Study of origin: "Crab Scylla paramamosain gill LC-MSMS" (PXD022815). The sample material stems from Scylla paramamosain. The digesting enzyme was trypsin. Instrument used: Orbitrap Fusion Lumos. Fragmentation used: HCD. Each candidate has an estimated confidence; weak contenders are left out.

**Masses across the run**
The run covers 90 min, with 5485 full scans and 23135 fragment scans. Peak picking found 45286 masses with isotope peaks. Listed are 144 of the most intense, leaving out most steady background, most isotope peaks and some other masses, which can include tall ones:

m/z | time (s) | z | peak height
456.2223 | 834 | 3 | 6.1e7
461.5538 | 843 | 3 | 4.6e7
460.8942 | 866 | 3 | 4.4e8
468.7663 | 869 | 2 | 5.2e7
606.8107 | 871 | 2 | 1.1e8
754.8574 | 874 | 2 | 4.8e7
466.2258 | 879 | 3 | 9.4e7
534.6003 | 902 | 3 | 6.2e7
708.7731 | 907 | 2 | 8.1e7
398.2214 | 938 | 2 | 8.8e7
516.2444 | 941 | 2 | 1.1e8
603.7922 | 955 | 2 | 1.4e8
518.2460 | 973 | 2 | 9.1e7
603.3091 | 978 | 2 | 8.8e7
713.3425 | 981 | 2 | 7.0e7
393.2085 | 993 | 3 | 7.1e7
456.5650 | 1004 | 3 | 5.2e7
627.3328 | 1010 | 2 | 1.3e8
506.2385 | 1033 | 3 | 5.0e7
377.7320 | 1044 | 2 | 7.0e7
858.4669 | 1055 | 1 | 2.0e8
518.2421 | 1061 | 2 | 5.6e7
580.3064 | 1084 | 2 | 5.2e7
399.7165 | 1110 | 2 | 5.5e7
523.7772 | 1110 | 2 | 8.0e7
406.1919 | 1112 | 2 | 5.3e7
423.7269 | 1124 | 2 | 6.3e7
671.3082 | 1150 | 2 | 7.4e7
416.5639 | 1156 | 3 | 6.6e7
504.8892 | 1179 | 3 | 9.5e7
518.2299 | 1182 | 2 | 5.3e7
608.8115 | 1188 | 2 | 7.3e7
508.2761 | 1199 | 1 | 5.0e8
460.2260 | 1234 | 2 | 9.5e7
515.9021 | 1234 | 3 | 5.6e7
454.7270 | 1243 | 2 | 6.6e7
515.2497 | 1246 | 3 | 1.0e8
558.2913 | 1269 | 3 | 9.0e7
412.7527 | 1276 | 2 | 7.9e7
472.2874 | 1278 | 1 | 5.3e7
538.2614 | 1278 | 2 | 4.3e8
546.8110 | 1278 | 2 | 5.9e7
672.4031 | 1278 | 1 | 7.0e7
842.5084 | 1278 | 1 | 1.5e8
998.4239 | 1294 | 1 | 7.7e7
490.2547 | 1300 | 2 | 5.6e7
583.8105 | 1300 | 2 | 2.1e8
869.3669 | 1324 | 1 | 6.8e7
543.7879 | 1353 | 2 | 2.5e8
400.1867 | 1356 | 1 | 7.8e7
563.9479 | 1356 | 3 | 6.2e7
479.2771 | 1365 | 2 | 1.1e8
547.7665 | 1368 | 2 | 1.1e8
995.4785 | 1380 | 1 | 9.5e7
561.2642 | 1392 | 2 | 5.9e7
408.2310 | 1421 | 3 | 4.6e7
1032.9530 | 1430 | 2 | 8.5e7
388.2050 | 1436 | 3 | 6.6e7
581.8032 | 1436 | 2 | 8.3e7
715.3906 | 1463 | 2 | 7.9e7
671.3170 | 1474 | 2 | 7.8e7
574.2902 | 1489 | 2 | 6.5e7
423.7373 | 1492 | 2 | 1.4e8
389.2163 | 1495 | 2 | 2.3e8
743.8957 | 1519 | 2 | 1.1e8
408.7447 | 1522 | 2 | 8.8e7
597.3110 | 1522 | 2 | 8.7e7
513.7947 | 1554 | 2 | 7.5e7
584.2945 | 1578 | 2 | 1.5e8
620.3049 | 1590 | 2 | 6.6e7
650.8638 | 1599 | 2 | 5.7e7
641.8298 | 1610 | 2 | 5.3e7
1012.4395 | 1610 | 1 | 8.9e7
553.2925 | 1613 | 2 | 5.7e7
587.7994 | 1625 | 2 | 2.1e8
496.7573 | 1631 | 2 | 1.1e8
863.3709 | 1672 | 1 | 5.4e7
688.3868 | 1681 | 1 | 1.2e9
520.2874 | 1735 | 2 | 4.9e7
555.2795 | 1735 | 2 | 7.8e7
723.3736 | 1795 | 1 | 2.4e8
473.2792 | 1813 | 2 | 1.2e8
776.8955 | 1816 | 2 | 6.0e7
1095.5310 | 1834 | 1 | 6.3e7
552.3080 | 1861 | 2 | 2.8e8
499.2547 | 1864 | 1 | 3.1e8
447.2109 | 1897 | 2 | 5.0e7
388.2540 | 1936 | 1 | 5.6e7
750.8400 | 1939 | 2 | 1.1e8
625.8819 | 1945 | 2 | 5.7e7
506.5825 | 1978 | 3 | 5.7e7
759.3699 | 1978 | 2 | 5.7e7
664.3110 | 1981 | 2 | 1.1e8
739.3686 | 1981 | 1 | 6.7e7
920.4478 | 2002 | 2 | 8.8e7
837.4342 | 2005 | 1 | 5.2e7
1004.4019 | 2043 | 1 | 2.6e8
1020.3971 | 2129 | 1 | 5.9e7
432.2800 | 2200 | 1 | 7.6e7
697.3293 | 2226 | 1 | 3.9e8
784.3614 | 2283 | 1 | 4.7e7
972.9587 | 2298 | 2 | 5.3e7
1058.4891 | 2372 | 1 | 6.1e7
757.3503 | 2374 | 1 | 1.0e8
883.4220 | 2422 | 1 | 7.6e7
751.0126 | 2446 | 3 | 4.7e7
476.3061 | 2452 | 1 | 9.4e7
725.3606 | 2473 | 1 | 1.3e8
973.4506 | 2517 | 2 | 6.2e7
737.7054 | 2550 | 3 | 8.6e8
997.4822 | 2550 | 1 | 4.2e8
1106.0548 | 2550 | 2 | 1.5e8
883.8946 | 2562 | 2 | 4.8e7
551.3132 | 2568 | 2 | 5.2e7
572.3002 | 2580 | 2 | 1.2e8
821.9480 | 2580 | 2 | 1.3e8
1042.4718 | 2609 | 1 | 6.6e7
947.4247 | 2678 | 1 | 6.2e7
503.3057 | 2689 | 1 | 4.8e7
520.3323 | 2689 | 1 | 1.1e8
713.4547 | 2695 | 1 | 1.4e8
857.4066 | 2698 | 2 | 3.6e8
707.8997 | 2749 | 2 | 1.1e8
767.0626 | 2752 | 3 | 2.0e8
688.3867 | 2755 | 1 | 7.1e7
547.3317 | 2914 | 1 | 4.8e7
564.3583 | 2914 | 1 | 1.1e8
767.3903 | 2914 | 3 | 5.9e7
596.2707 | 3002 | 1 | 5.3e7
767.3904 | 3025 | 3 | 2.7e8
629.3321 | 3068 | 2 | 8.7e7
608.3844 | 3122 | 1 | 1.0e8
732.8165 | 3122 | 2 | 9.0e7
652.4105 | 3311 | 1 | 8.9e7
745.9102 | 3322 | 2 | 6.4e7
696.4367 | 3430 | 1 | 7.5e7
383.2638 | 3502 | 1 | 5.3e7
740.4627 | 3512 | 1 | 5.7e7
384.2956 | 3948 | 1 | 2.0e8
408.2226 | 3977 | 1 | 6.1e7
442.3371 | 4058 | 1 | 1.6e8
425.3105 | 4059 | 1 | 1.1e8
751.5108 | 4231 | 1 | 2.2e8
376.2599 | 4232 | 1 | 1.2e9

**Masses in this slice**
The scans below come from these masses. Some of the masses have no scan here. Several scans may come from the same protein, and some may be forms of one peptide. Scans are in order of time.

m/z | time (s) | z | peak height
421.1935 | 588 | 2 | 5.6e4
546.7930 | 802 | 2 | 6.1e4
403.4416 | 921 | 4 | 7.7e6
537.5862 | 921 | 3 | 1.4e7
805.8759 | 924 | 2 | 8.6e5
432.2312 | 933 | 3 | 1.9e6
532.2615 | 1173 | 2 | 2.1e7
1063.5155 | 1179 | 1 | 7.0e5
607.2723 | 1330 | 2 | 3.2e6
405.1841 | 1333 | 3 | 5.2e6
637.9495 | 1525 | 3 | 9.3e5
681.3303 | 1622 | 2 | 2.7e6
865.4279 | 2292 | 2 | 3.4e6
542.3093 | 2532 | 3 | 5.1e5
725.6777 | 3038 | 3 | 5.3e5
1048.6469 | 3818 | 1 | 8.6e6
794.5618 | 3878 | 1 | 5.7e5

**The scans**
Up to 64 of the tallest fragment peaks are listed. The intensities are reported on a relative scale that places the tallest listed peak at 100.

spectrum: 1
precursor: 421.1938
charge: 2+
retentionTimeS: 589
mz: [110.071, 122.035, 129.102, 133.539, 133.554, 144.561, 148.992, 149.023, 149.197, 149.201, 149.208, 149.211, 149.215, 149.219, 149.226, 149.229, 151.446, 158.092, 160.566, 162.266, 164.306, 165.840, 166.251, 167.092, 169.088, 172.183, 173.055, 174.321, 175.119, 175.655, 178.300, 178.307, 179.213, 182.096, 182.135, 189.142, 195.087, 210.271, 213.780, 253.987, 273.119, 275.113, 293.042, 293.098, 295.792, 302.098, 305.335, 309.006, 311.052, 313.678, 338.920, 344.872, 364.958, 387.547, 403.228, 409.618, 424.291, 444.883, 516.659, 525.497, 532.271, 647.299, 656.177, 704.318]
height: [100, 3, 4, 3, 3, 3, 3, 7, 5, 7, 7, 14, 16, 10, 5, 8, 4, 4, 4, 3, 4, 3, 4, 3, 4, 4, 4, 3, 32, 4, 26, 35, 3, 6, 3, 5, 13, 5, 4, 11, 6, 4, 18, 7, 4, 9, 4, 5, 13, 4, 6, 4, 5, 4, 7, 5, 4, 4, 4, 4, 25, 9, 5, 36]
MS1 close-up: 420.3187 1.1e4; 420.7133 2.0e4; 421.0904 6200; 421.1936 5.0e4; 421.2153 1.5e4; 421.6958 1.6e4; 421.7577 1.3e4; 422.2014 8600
Ion assignments:
175.119	y1 +R
403.228	y3 +ID
532.271	y4 +E
647.299	y5 +D
704.318	y6 +G
195.087	b2 +HG
158.092	y1-NH3
273.119	y2-NH3
167.092	a2
302.098	GDE internal
110.071	immonium H
Proposed peptide: HGDEIDR
Match probability: 99%
From: Tyrosinase copper-binding domain-containing protein (O3P69_004988, A0AAW0UDF1)

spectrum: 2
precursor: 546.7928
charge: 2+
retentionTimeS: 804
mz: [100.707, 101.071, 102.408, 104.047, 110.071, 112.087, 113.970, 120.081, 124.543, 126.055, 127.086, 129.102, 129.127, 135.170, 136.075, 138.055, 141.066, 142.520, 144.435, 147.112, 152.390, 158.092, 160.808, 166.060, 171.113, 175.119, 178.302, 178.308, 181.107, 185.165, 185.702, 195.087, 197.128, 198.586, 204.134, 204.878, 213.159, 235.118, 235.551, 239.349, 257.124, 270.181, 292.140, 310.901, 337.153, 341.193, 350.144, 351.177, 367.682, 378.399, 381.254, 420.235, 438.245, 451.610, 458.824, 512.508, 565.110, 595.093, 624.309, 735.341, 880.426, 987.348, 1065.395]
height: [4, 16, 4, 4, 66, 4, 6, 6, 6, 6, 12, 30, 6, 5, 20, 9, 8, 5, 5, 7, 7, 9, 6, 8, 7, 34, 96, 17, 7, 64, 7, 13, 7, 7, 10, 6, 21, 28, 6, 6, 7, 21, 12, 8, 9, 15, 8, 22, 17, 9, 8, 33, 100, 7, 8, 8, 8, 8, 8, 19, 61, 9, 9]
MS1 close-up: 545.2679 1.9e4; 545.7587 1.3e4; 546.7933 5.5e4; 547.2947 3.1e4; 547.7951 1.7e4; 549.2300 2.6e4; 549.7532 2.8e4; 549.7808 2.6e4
Ion assignments:
147.112	y1 +K
204.134	y2 +G
341.193	y3 +H
438.245	y4 +P
624.309	y6 +AD
880.426	y9 +GAQ
213.159	b2 +VL
270.181	b3 +G
129.102	y1-H2O
420.235	y4-H2O
735.341	y7-NH3
367.682	y7-H2O^2
185.165	a2
171.113	LG internal
195.087	HG internal
235.118	PH internal
257.124	GAQ internal
292.140	PHG internal
350.144	DPH internal
101.071	immonium Q
110.071	immonium H
Proposed peptide: VLGAQADPHGK
Match probability: 99%
From: Tyrosinase copper-binding domain-containing protein (O3P69_004988, A0AAW0UDF1)

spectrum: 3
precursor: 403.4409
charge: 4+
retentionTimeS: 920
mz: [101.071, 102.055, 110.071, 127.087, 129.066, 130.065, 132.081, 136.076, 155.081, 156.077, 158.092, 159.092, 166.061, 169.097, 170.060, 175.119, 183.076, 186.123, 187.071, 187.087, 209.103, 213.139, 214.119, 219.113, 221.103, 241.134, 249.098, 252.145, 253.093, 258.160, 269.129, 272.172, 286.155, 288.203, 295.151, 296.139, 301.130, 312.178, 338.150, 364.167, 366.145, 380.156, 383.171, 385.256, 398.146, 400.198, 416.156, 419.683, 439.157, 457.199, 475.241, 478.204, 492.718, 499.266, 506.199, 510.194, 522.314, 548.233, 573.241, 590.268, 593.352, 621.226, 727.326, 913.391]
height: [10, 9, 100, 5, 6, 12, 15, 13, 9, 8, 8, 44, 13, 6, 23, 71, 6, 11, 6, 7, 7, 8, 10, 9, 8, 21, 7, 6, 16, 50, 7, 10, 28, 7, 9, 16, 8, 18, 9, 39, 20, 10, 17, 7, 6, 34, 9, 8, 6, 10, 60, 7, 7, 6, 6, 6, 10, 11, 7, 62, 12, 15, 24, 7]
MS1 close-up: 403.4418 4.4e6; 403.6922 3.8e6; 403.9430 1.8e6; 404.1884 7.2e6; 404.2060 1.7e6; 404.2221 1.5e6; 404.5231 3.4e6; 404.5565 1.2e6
Ion assignments:
175.119	y1 +R
312.178	y2 +H
475.241	y3 +Y
590.268	y4 +D
727.326	y5 +H
364.167	y5^2
913.391	y7 +GE
457.199	y7^2
492.718	y8^2 +A
286.155	b2 +WV
400.198	b3 +N
499.266	b4 +V
158.092	y1-NH3
295.151	y2-NH3
573.241	y4-NH3
419.683	y6-H2O^2
548.233	y9-NH3^2
383.171	b3-NH3
258.160	a2
129.066	AG internal
186.123	VN-CO internal
187.071	GE internal
214.119	VN internal
253.093	HD internal
301.130	YH internal
416.156	HDY internal
439.157	GEHD internal
101.071	immonium Q
102.055	immonium E
110.071	immonium H
136.076	immonium Y
159.092	immonium W
Proposed peptide: WVNVQAGEHDYHR
Match probability: 99%
From: Tyrosinase copper-binding domain-containing protein (O3P69_004988, A0AAW0UDF1)

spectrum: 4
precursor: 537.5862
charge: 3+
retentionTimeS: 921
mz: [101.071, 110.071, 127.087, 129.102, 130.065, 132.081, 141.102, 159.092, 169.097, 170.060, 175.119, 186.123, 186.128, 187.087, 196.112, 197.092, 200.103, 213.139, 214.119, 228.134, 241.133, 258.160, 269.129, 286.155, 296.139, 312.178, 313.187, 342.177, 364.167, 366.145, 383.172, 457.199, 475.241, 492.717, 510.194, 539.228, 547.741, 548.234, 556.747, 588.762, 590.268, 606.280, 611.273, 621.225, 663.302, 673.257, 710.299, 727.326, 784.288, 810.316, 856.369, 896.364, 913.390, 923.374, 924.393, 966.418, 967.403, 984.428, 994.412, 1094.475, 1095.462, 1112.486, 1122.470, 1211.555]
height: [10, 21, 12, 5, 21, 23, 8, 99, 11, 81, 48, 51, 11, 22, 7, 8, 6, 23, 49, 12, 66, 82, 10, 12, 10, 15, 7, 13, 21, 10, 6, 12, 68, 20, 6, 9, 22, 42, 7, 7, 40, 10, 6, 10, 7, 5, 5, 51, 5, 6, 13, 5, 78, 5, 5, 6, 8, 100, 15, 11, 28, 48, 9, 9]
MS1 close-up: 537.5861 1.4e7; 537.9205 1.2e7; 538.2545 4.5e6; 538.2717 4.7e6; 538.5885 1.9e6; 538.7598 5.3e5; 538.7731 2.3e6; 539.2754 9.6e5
Same neutral mass as scan 3, in a different charge state and at about the same time. Recurring here: scan 3's y2, y3, y4, y5, y5^2, y7, y7^2 and y8^2.
Ion assignments:
175.119	y1 +R
312.178	y2 +H
475.241	y3 +Y
590.268	y4 +D
727.326	y5 +H
364.167	y5^2
856.369	y6 +E
913.390	y7 +G
457.199	y7^2
984.428	y8 +A
492.717	y8^2
1112.486	y9 +Q
556.747	y9^2
1211.555	y10 +V
606.280	y10^2
663.302	y11^2 +N
286.155	b2 +WV
710.299	y5-NH3
896.364	y7-NH3
966.418	y8-H2O
967.403	y8-NH3
1094.475	y9-H2O
1095.462	y9-NH3
547.741	y9-H2O^2
548.234	y9-NH3^2
383.172	b3-NH3
258.160	a2
186.123	VN-CO internal
200.103	QA internal
214.119	VN internal
228.134	VQ internal
313.187	VNV internal
342.177	NVQ internal
101.071	immonium Q
110.071	immonium H
159.092	immonium W
Proposed peptide: WVNVQAGEHDYHR
Match probability: 99%
From: Tyrosinase copper-binding domain-containing protein (O3P69_004988, A0AAW0UDF1)

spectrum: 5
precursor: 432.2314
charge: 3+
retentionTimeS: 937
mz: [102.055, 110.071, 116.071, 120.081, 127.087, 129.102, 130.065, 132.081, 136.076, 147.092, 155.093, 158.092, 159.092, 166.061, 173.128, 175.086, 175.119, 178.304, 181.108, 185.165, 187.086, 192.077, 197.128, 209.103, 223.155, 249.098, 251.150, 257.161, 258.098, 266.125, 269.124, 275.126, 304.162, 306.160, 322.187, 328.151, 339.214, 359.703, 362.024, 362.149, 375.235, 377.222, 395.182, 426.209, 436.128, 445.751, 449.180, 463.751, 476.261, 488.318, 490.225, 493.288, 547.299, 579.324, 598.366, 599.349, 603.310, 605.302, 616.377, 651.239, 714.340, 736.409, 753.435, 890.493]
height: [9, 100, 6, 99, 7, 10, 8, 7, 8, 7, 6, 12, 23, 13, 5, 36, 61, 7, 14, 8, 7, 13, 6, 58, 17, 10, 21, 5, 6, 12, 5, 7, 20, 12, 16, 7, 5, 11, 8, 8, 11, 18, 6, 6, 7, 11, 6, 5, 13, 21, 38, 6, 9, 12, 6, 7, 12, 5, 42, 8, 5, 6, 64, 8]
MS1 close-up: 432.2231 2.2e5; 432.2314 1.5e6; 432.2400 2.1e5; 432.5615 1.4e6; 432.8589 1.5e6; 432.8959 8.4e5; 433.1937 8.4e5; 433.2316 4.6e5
Ion assignments:
175.119	y1 +R
375.235	y3 +TV
488.318	y4 +L
616.377	y5 +Q
753.435	y6 +H
377.222	y6^2
890.493	y7 +H
445.751	y7^2
158.092	y1-NH3
257.161	y2-NH3
598.366	y5-H2O
599.349	y5-NH3
736.409	y6-NH3
395.182	b6-H2O^2
306.160	a2
181.108	AH-CO internal
209.103	AH internal
266.125	HQ internal
275.126	HH internal
110.071	immonium H
120.081	immonium F
159.092	immonium W
Proposed peptide: FWAHHQLTVR
Match probability: 99%
From: Tyrosinase copper-binding domain-containing protein (O3P69_004988, A0AAW0UDF1)

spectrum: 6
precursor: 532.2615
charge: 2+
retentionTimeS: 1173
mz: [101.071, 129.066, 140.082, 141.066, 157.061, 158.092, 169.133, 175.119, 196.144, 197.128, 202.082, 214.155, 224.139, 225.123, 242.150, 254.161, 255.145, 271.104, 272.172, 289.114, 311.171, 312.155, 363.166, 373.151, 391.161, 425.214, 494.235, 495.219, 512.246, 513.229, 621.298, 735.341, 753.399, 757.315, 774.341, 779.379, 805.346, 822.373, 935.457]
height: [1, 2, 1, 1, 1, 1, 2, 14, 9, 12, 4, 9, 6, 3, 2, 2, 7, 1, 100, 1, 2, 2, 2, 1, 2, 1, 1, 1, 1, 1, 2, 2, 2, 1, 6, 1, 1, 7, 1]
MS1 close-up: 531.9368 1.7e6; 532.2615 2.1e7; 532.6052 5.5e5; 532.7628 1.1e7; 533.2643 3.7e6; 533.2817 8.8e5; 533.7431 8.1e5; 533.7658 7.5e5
Ion assignments:
175.119	y1 +R
272.172	y2 +P
621.298	y5 +SFD
735.341	y6 +N
822.373	y7 +S
935.457	y8 +L
242.150	b2 +QL
158.092	y1-NH3
254.161	y2-H2O
255.145	y2-NH3
805.346	y7-NH3
224.139	b2-H2O
225.123	b2-NH3
311.171	b3-H2O
312.155	b3-NH3
425.214	b4-H2O
512.246	b5-H2O
513.229	b5-NH3
774.341	b7-H2O
101.071	a1
214.155	a2
202.082	SN internal
271.104	SNS-H2O internal
289.114	SNS internal
Proposed peptide: QLSNSFDPR
Match probability: 99%
From: Tyrosinase copper-binding domain-containing protein (O3P69_004988, A0AAW0UDF1)

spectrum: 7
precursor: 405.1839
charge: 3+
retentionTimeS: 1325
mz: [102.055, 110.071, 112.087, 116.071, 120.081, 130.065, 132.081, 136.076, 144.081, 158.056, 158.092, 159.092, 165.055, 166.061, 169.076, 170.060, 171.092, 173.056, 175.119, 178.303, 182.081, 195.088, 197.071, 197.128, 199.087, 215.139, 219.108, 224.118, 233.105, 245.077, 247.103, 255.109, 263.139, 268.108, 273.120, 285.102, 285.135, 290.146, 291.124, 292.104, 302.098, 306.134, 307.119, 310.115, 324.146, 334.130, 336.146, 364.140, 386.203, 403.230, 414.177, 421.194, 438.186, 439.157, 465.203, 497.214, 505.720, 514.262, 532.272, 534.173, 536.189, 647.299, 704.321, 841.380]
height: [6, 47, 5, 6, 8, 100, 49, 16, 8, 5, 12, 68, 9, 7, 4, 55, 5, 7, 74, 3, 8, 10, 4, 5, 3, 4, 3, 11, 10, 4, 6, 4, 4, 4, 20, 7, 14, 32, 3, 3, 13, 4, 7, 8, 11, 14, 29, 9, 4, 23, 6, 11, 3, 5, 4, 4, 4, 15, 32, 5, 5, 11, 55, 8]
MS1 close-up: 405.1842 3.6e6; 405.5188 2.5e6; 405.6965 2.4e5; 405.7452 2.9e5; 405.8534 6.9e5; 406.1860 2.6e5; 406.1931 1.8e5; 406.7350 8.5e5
Against scan 1, the neutral mass is about 372.16 Da heavier. Recurring here: that scan's y1, y3, y4, y5 and y6.
Ion assignments:
175.119	y1 +R
290.146	y2 +D
403.230	y3 +I
532.272	y4 +E
647.299	y5 +D
704.321	y6 +G
841.380	y7 +H
421.194	y7^2
158.092	y1-NH3
273.120	y2-NH3
386.203	y3-NH3
514.262	y4-H2O
505.720	y8-NH3^2
173.056	GD internal
195.088	HG internal
245.077	DE internal
302.098	GDE internal
310.115	HGD internal
324.146	WH internal
439.157	HGDE internal
102.055	immonium E
110.071	immonium H
112.087	immonium R-NH3
159.092	immonium W
Proposed peptide: WWHGDEIDR
Match probability: 99%
From: Tyrosinase copper-binding domain-containing protein (O3P69_004988, A0AAW0UDF1)

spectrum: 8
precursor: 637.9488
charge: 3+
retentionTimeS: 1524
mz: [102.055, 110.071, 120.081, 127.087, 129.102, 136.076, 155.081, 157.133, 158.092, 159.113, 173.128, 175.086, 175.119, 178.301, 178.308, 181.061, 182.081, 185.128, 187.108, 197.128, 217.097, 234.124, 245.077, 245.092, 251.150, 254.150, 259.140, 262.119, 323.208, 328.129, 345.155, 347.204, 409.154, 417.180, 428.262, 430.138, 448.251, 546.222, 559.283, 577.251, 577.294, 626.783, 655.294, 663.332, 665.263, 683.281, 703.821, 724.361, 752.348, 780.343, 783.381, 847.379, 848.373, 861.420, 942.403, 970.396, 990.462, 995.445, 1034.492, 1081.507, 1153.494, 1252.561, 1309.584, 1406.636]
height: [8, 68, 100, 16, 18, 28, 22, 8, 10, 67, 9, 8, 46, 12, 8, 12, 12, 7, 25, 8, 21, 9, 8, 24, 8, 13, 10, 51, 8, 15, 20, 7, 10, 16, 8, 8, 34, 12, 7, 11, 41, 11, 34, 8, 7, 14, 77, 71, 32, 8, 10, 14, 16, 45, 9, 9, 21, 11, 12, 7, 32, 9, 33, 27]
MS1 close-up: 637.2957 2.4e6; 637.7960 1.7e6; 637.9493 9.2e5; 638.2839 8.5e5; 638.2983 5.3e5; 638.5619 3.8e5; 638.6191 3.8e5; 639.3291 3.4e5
Ion assignments:
175.119	y1 +R
347.204	y3 +AT
448.251	y4 +T
577.294	y5 +E
724.361	y6 +F
861.420	y7 +H
990.462	y8 +E
1153.494	y9 +M(diox)
577.251	y9^2
1252.561	y10 +V
626.783	y10^2
1309.584	y11 +G
655.294	y11^2
1406.636	y12 +P
703.821	y12^2
752.348	y13^2 +P
262.119	b2 +FN
409.154	b3 +M(ox)
158.092	y1-NH3
259.140	y2-NH3
559.283	y5-H2O
245.092	b2-NH3
345.155	b3-CH4SO
234.124	a2
127.087	PG-CO internal
155.081	PG internal
254.150	PGV internal
417.180	PGVM(diox) internal
430.138	M(diox)EH internal
546.222	PGVM(diox)E internal
683.281	PGVM(diox)EH internal
102.055	immonium E
110.071	immonium H
120.081	immonium F
Proposed peptide: FNM(ox)PPGVM(diox)EHFETATR
Match probability: 90%
From: Tyrosinase copper-binding domain-containing protein (O3P69_004988, A0AAW0UDF1)

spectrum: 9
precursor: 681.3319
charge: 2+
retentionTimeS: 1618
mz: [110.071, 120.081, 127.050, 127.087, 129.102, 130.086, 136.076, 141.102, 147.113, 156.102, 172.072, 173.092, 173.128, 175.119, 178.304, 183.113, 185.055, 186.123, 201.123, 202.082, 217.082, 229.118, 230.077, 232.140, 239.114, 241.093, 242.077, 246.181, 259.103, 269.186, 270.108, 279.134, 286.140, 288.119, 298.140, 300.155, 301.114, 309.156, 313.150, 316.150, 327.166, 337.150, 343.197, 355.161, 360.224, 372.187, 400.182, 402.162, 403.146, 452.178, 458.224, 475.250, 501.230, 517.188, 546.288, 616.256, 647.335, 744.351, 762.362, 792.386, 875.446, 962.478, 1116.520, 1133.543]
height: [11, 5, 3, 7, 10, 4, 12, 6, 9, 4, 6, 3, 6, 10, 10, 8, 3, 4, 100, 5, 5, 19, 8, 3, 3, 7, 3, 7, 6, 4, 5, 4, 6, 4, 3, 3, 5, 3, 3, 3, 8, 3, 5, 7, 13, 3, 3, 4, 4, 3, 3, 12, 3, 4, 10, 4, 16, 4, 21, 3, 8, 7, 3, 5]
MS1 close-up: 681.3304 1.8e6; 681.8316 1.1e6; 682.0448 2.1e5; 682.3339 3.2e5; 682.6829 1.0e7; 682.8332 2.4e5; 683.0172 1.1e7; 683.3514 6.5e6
Ion assignments:
147.113	y1 +K
246.181	y2 +V
360.224	y3 +N
475.250	y4 +D
546.288	y5 +A
647.335	y6 +T
762.362	y7 +D
875.446	y8 +L
962.478	y9 +S
1133.543	y11 +GN
229.118	b2 +DL
286.140	b3 +G
400.182	b4 +N
129.102	y1-H2O
130.086	y1-NH3
343.197	y3-NH3
458.224	y4-NH3
744.351	y7-H2O
1116.520	y11-NH3
201.123	a2
372.187	a4
172.072	GN internal
173.092	TA internal
202.082	NS internal
217.082	DT internal
230.077	DN internal
241.093	GNS-H2O internal
259.103	GNS internal
270.108	DTA-H2O internal
288.119	DTA internal
298.140	SLD-H2O internal
301.114	ADN internal
316.150	SLD internal
402.162	TADN internal
403.146	DTAD internal
Proposed peptide: DLGNSLDTADNVK
Match probability: 99%
From: Tyrosinase copper-binding domain-containing protein (O3P69_004988, A0AAW0UDF1)

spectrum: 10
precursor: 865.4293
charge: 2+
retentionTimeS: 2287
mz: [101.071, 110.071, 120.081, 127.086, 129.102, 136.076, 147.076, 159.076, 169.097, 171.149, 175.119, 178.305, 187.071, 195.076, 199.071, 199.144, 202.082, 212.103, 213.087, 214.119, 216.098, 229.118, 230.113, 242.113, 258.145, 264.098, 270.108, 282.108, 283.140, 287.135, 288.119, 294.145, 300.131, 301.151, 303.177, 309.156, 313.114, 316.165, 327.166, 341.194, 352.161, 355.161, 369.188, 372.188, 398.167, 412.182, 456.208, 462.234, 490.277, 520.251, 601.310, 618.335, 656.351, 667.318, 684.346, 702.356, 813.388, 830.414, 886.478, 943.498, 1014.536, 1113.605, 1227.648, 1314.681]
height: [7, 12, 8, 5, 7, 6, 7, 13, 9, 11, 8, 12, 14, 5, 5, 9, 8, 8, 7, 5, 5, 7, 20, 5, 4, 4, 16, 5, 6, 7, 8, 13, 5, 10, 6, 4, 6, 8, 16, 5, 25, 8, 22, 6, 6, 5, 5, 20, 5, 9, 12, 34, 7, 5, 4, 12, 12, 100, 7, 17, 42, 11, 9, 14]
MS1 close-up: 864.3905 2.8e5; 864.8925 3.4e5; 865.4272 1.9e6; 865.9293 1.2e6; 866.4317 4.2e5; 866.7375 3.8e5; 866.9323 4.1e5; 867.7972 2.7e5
Ion assignments:
147.076	y1 +Q
294.145	y2 +F
462.234	y4 +PA
618.335	y5 +R
830.414	y7 +PD
943.498	y8 +I
1014.536	y9 +A
1113.605	y10 +V
1227.648	y11 +N
1314.681	y12 +S
187.071	b2 +DA
288.119	b3 +T
601.310	y5-NH3
813.388	y7-NH3
270.108	b3-H2O
398.167	b4-H2O
159.076	a2
169.097	PA internal
202.082	SN internal
212.103	TQ-H2O internal
213.087	PD internal
214.119	NV internal
216.098	QS internal
230.113	TQ internal
283.140	ATQ-H2O internal
301.151	ATQ internal
316.165	PAF internal
369.188	PDR internal
372.188	SNVA internal
684.346	PDRPAF internal
101.071	immonium Q
120.081	immonium F
Proposed peptide: DATQSNVAIPDRPAFQ
Match probability: 99%
From: Tyrosinase copper-binding domain-containing protein (O3P69_004988, A0AAW0UDF1)

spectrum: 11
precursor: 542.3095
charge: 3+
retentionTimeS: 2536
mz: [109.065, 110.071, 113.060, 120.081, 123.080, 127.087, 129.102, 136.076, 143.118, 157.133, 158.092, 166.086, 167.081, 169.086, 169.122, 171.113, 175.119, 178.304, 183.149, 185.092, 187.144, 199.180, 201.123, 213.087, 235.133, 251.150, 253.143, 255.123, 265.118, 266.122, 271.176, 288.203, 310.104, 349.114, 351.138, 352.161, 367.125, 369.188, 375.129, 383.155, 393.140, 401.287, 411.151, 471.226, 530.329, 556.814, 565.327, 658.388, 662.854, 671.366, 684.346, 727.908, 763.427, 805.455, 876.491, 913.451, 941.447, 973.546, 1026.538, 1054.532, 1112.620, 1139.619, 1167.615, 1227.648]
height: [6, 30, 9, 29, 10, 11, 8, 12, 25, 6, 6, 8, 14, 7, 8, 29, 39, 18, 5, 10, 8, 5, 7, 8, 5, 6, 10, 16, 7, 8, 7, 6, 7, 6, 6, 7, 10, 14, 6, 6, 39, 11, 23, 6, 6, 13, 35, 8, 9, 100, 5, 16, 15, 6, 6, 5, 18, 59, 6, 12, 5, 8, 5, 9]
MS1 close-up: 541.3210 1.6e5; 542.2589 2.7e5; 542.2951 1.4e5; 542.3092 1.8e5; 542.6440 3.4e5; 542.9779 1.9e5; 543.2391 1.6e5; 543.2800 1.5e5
Ion assignments:
175.119	y1 +R
288.203	y2 +I
401.287	y3 +L
530.329	y4 +E
658.388	y5 +Q
805.455	y6 +F
876.491	y7 +A
973.546	y8 +P
565.327	y9^2 +R
671.366	y11^2 +PD
727.908	y12^2 +I
763.427	y13^2 +A
171.113	b2 +VA
158.092	y1-NH3
271.176	y2-NH3
1112.620	y9-NH3
556.814	y9-NH3^2
1227.648	y10-NH3
662.854	y11-NH3^2
143.118	a2
185.092	PD-CO internal
213.087	PD internal
369.188	PDR internal
684.346	PDRPAF internal
120.081	immonium F
Proposed peptide: VAIPDRPAFQELIR
Match probability: 99%
From: Tyrosinase copper-binding domain-containing protein (O3P69_004988, A0AAW0UDF1)

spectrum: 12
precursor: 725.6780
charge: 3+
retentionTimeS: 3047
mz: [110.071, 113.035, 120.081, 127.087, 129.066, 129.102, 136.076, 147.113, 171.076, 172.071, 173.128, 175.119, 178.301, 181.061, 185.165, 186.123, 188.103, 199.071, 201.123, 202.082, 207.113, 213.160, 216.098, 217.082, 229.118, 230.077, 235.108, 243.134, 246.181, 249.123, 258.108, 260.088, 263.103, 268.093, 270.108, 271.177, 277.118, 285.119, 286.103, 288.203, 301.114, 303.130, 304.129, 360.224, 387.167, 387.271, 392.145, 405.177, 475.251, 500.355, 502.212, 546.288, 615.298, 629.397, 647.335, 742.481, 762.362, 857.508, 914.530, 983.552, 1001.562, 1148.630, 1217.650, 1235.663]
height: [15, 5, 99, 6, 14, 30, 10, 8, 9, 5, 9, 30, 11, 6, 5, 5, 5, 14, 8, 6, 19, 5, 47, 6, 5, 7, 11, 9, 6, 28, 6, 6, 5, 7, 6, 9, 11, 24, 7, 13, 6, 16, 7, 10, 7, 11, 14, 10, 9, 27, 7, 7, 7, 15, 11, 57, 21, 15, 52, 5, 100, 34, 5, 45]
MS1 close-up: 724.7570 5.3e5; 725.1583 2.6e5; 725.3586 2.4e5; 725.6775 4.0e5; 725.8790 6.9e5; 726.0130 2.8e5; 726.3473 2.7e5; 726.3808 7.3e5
Compared with scan 9, this peptide measures about 813.36 Da heavier. Recurring here: that scan's y1, y2, y3, y4, y5, y6 and y7.
Ion assignments:
147.113	y1 +K
246.181	y2 +V
360.224	y3 +N
475.251	y4 +D
546.288	y5 +A
647.335	y6 +T
762.362	y7 +D
277.118	b2 +FE
392.145	b3 +D
129.102	y1-H2O
615.298	y12-NH3^2
249.123	a2
301.114	ADN internal
120.081	immonium F
Proposed peptide: FEDFKFDLGNSLDTADNVK
Match probability: 99%
From: Tyrosinase copper-binding domain-containing protein (O3P69_004988, A0AAW0UDF1)

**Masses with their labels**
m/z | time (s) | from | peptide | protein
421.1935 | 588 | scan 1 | HGDEIDR | Tyrosinase copper-binding domain-containing protein (A0AAW0UDF1)
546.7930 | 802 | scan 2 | VLGAQADPHGK | Tyrosinase copper-binding domain-containing protein (A0AAW0UDF1)
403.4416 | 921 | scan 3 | WVNVQAGEHDYHR | Tyrosinase copper-binding domain-containing protein (A0AAW0UDF1)
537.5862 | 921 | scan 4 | WVNVQAGEHDYHR | Tyrosinase copper-binding domain-containing protein (A0AAW0UDF1)
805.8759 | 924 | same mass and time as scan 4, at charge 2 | WVNVQAGEHDYHR | Tyrosinase copper-binding domain-containing protein (A0AAW0UDF1)
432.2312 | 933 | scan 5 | FWAHHQLTVR | Tyrosinase copper-binding domain-containing protein (A0AAW0UDF1)
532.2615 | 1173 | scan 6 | QLSNSFDPR | Tyrosinase copper-binding domain-containing protein (A0AAW0UDF1)
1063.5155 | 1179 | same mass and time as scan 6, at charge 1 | QLSNSFDPR | Tyrosinase copper-binding domain-containing protein (A0AAW0UDF1)
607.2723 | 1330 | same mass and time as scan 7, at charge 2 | WWHGDEIDR | Tyrosinase copper-binding domain-containing protein (A0AAW0UDF1)
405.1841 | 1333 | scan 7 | WWHGDEIDR | Tyrosinase copper-binding domain-containing protein (A0AAW0UDF1)
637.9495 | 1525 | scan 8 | FNM(ox)PPGVM(diox)EHFETATR | Tyrosinase copper-binding domain-containing protein (A0AAW0UDF1)
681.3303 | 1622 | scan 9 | DLGNSLDTADNVK | Tyrosinase copper-binding domain-containing protein (A0AAW0UDF1)
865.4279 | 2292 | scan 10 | DATQSNVAIPDRPAFQ | Tyrosinase copper-binding domain-containing protein (A0AAW0UDF1)
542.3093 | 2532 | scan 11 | VAIPDRPAFQELIR | Tyrosinase copper-binding domain-containing protein (A0AAW0UDF1)
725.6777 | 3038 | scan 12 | FEDFKFDLGNSLDTADNVK | Tyrosinase copper-binding domain-containing protein (A0AAW0UDF1)
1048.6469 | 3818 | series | probably a PEG-type polymer or detergent, in a series with steps of C2H4O | -
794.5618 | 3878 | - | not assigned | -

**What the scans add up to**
- Scans 1, 2, 3, 4, 5, 6, 7, 8, 9, 10, 11 and 12: 11 peptides of Tyrosinase copper-binding domain-containing protein (O3P69_004988, A0AAW0UDF1). These scans cover residues 48-56, 220-228, 234-243, 363-389, 438-456 and 519-551 of its 834 residues.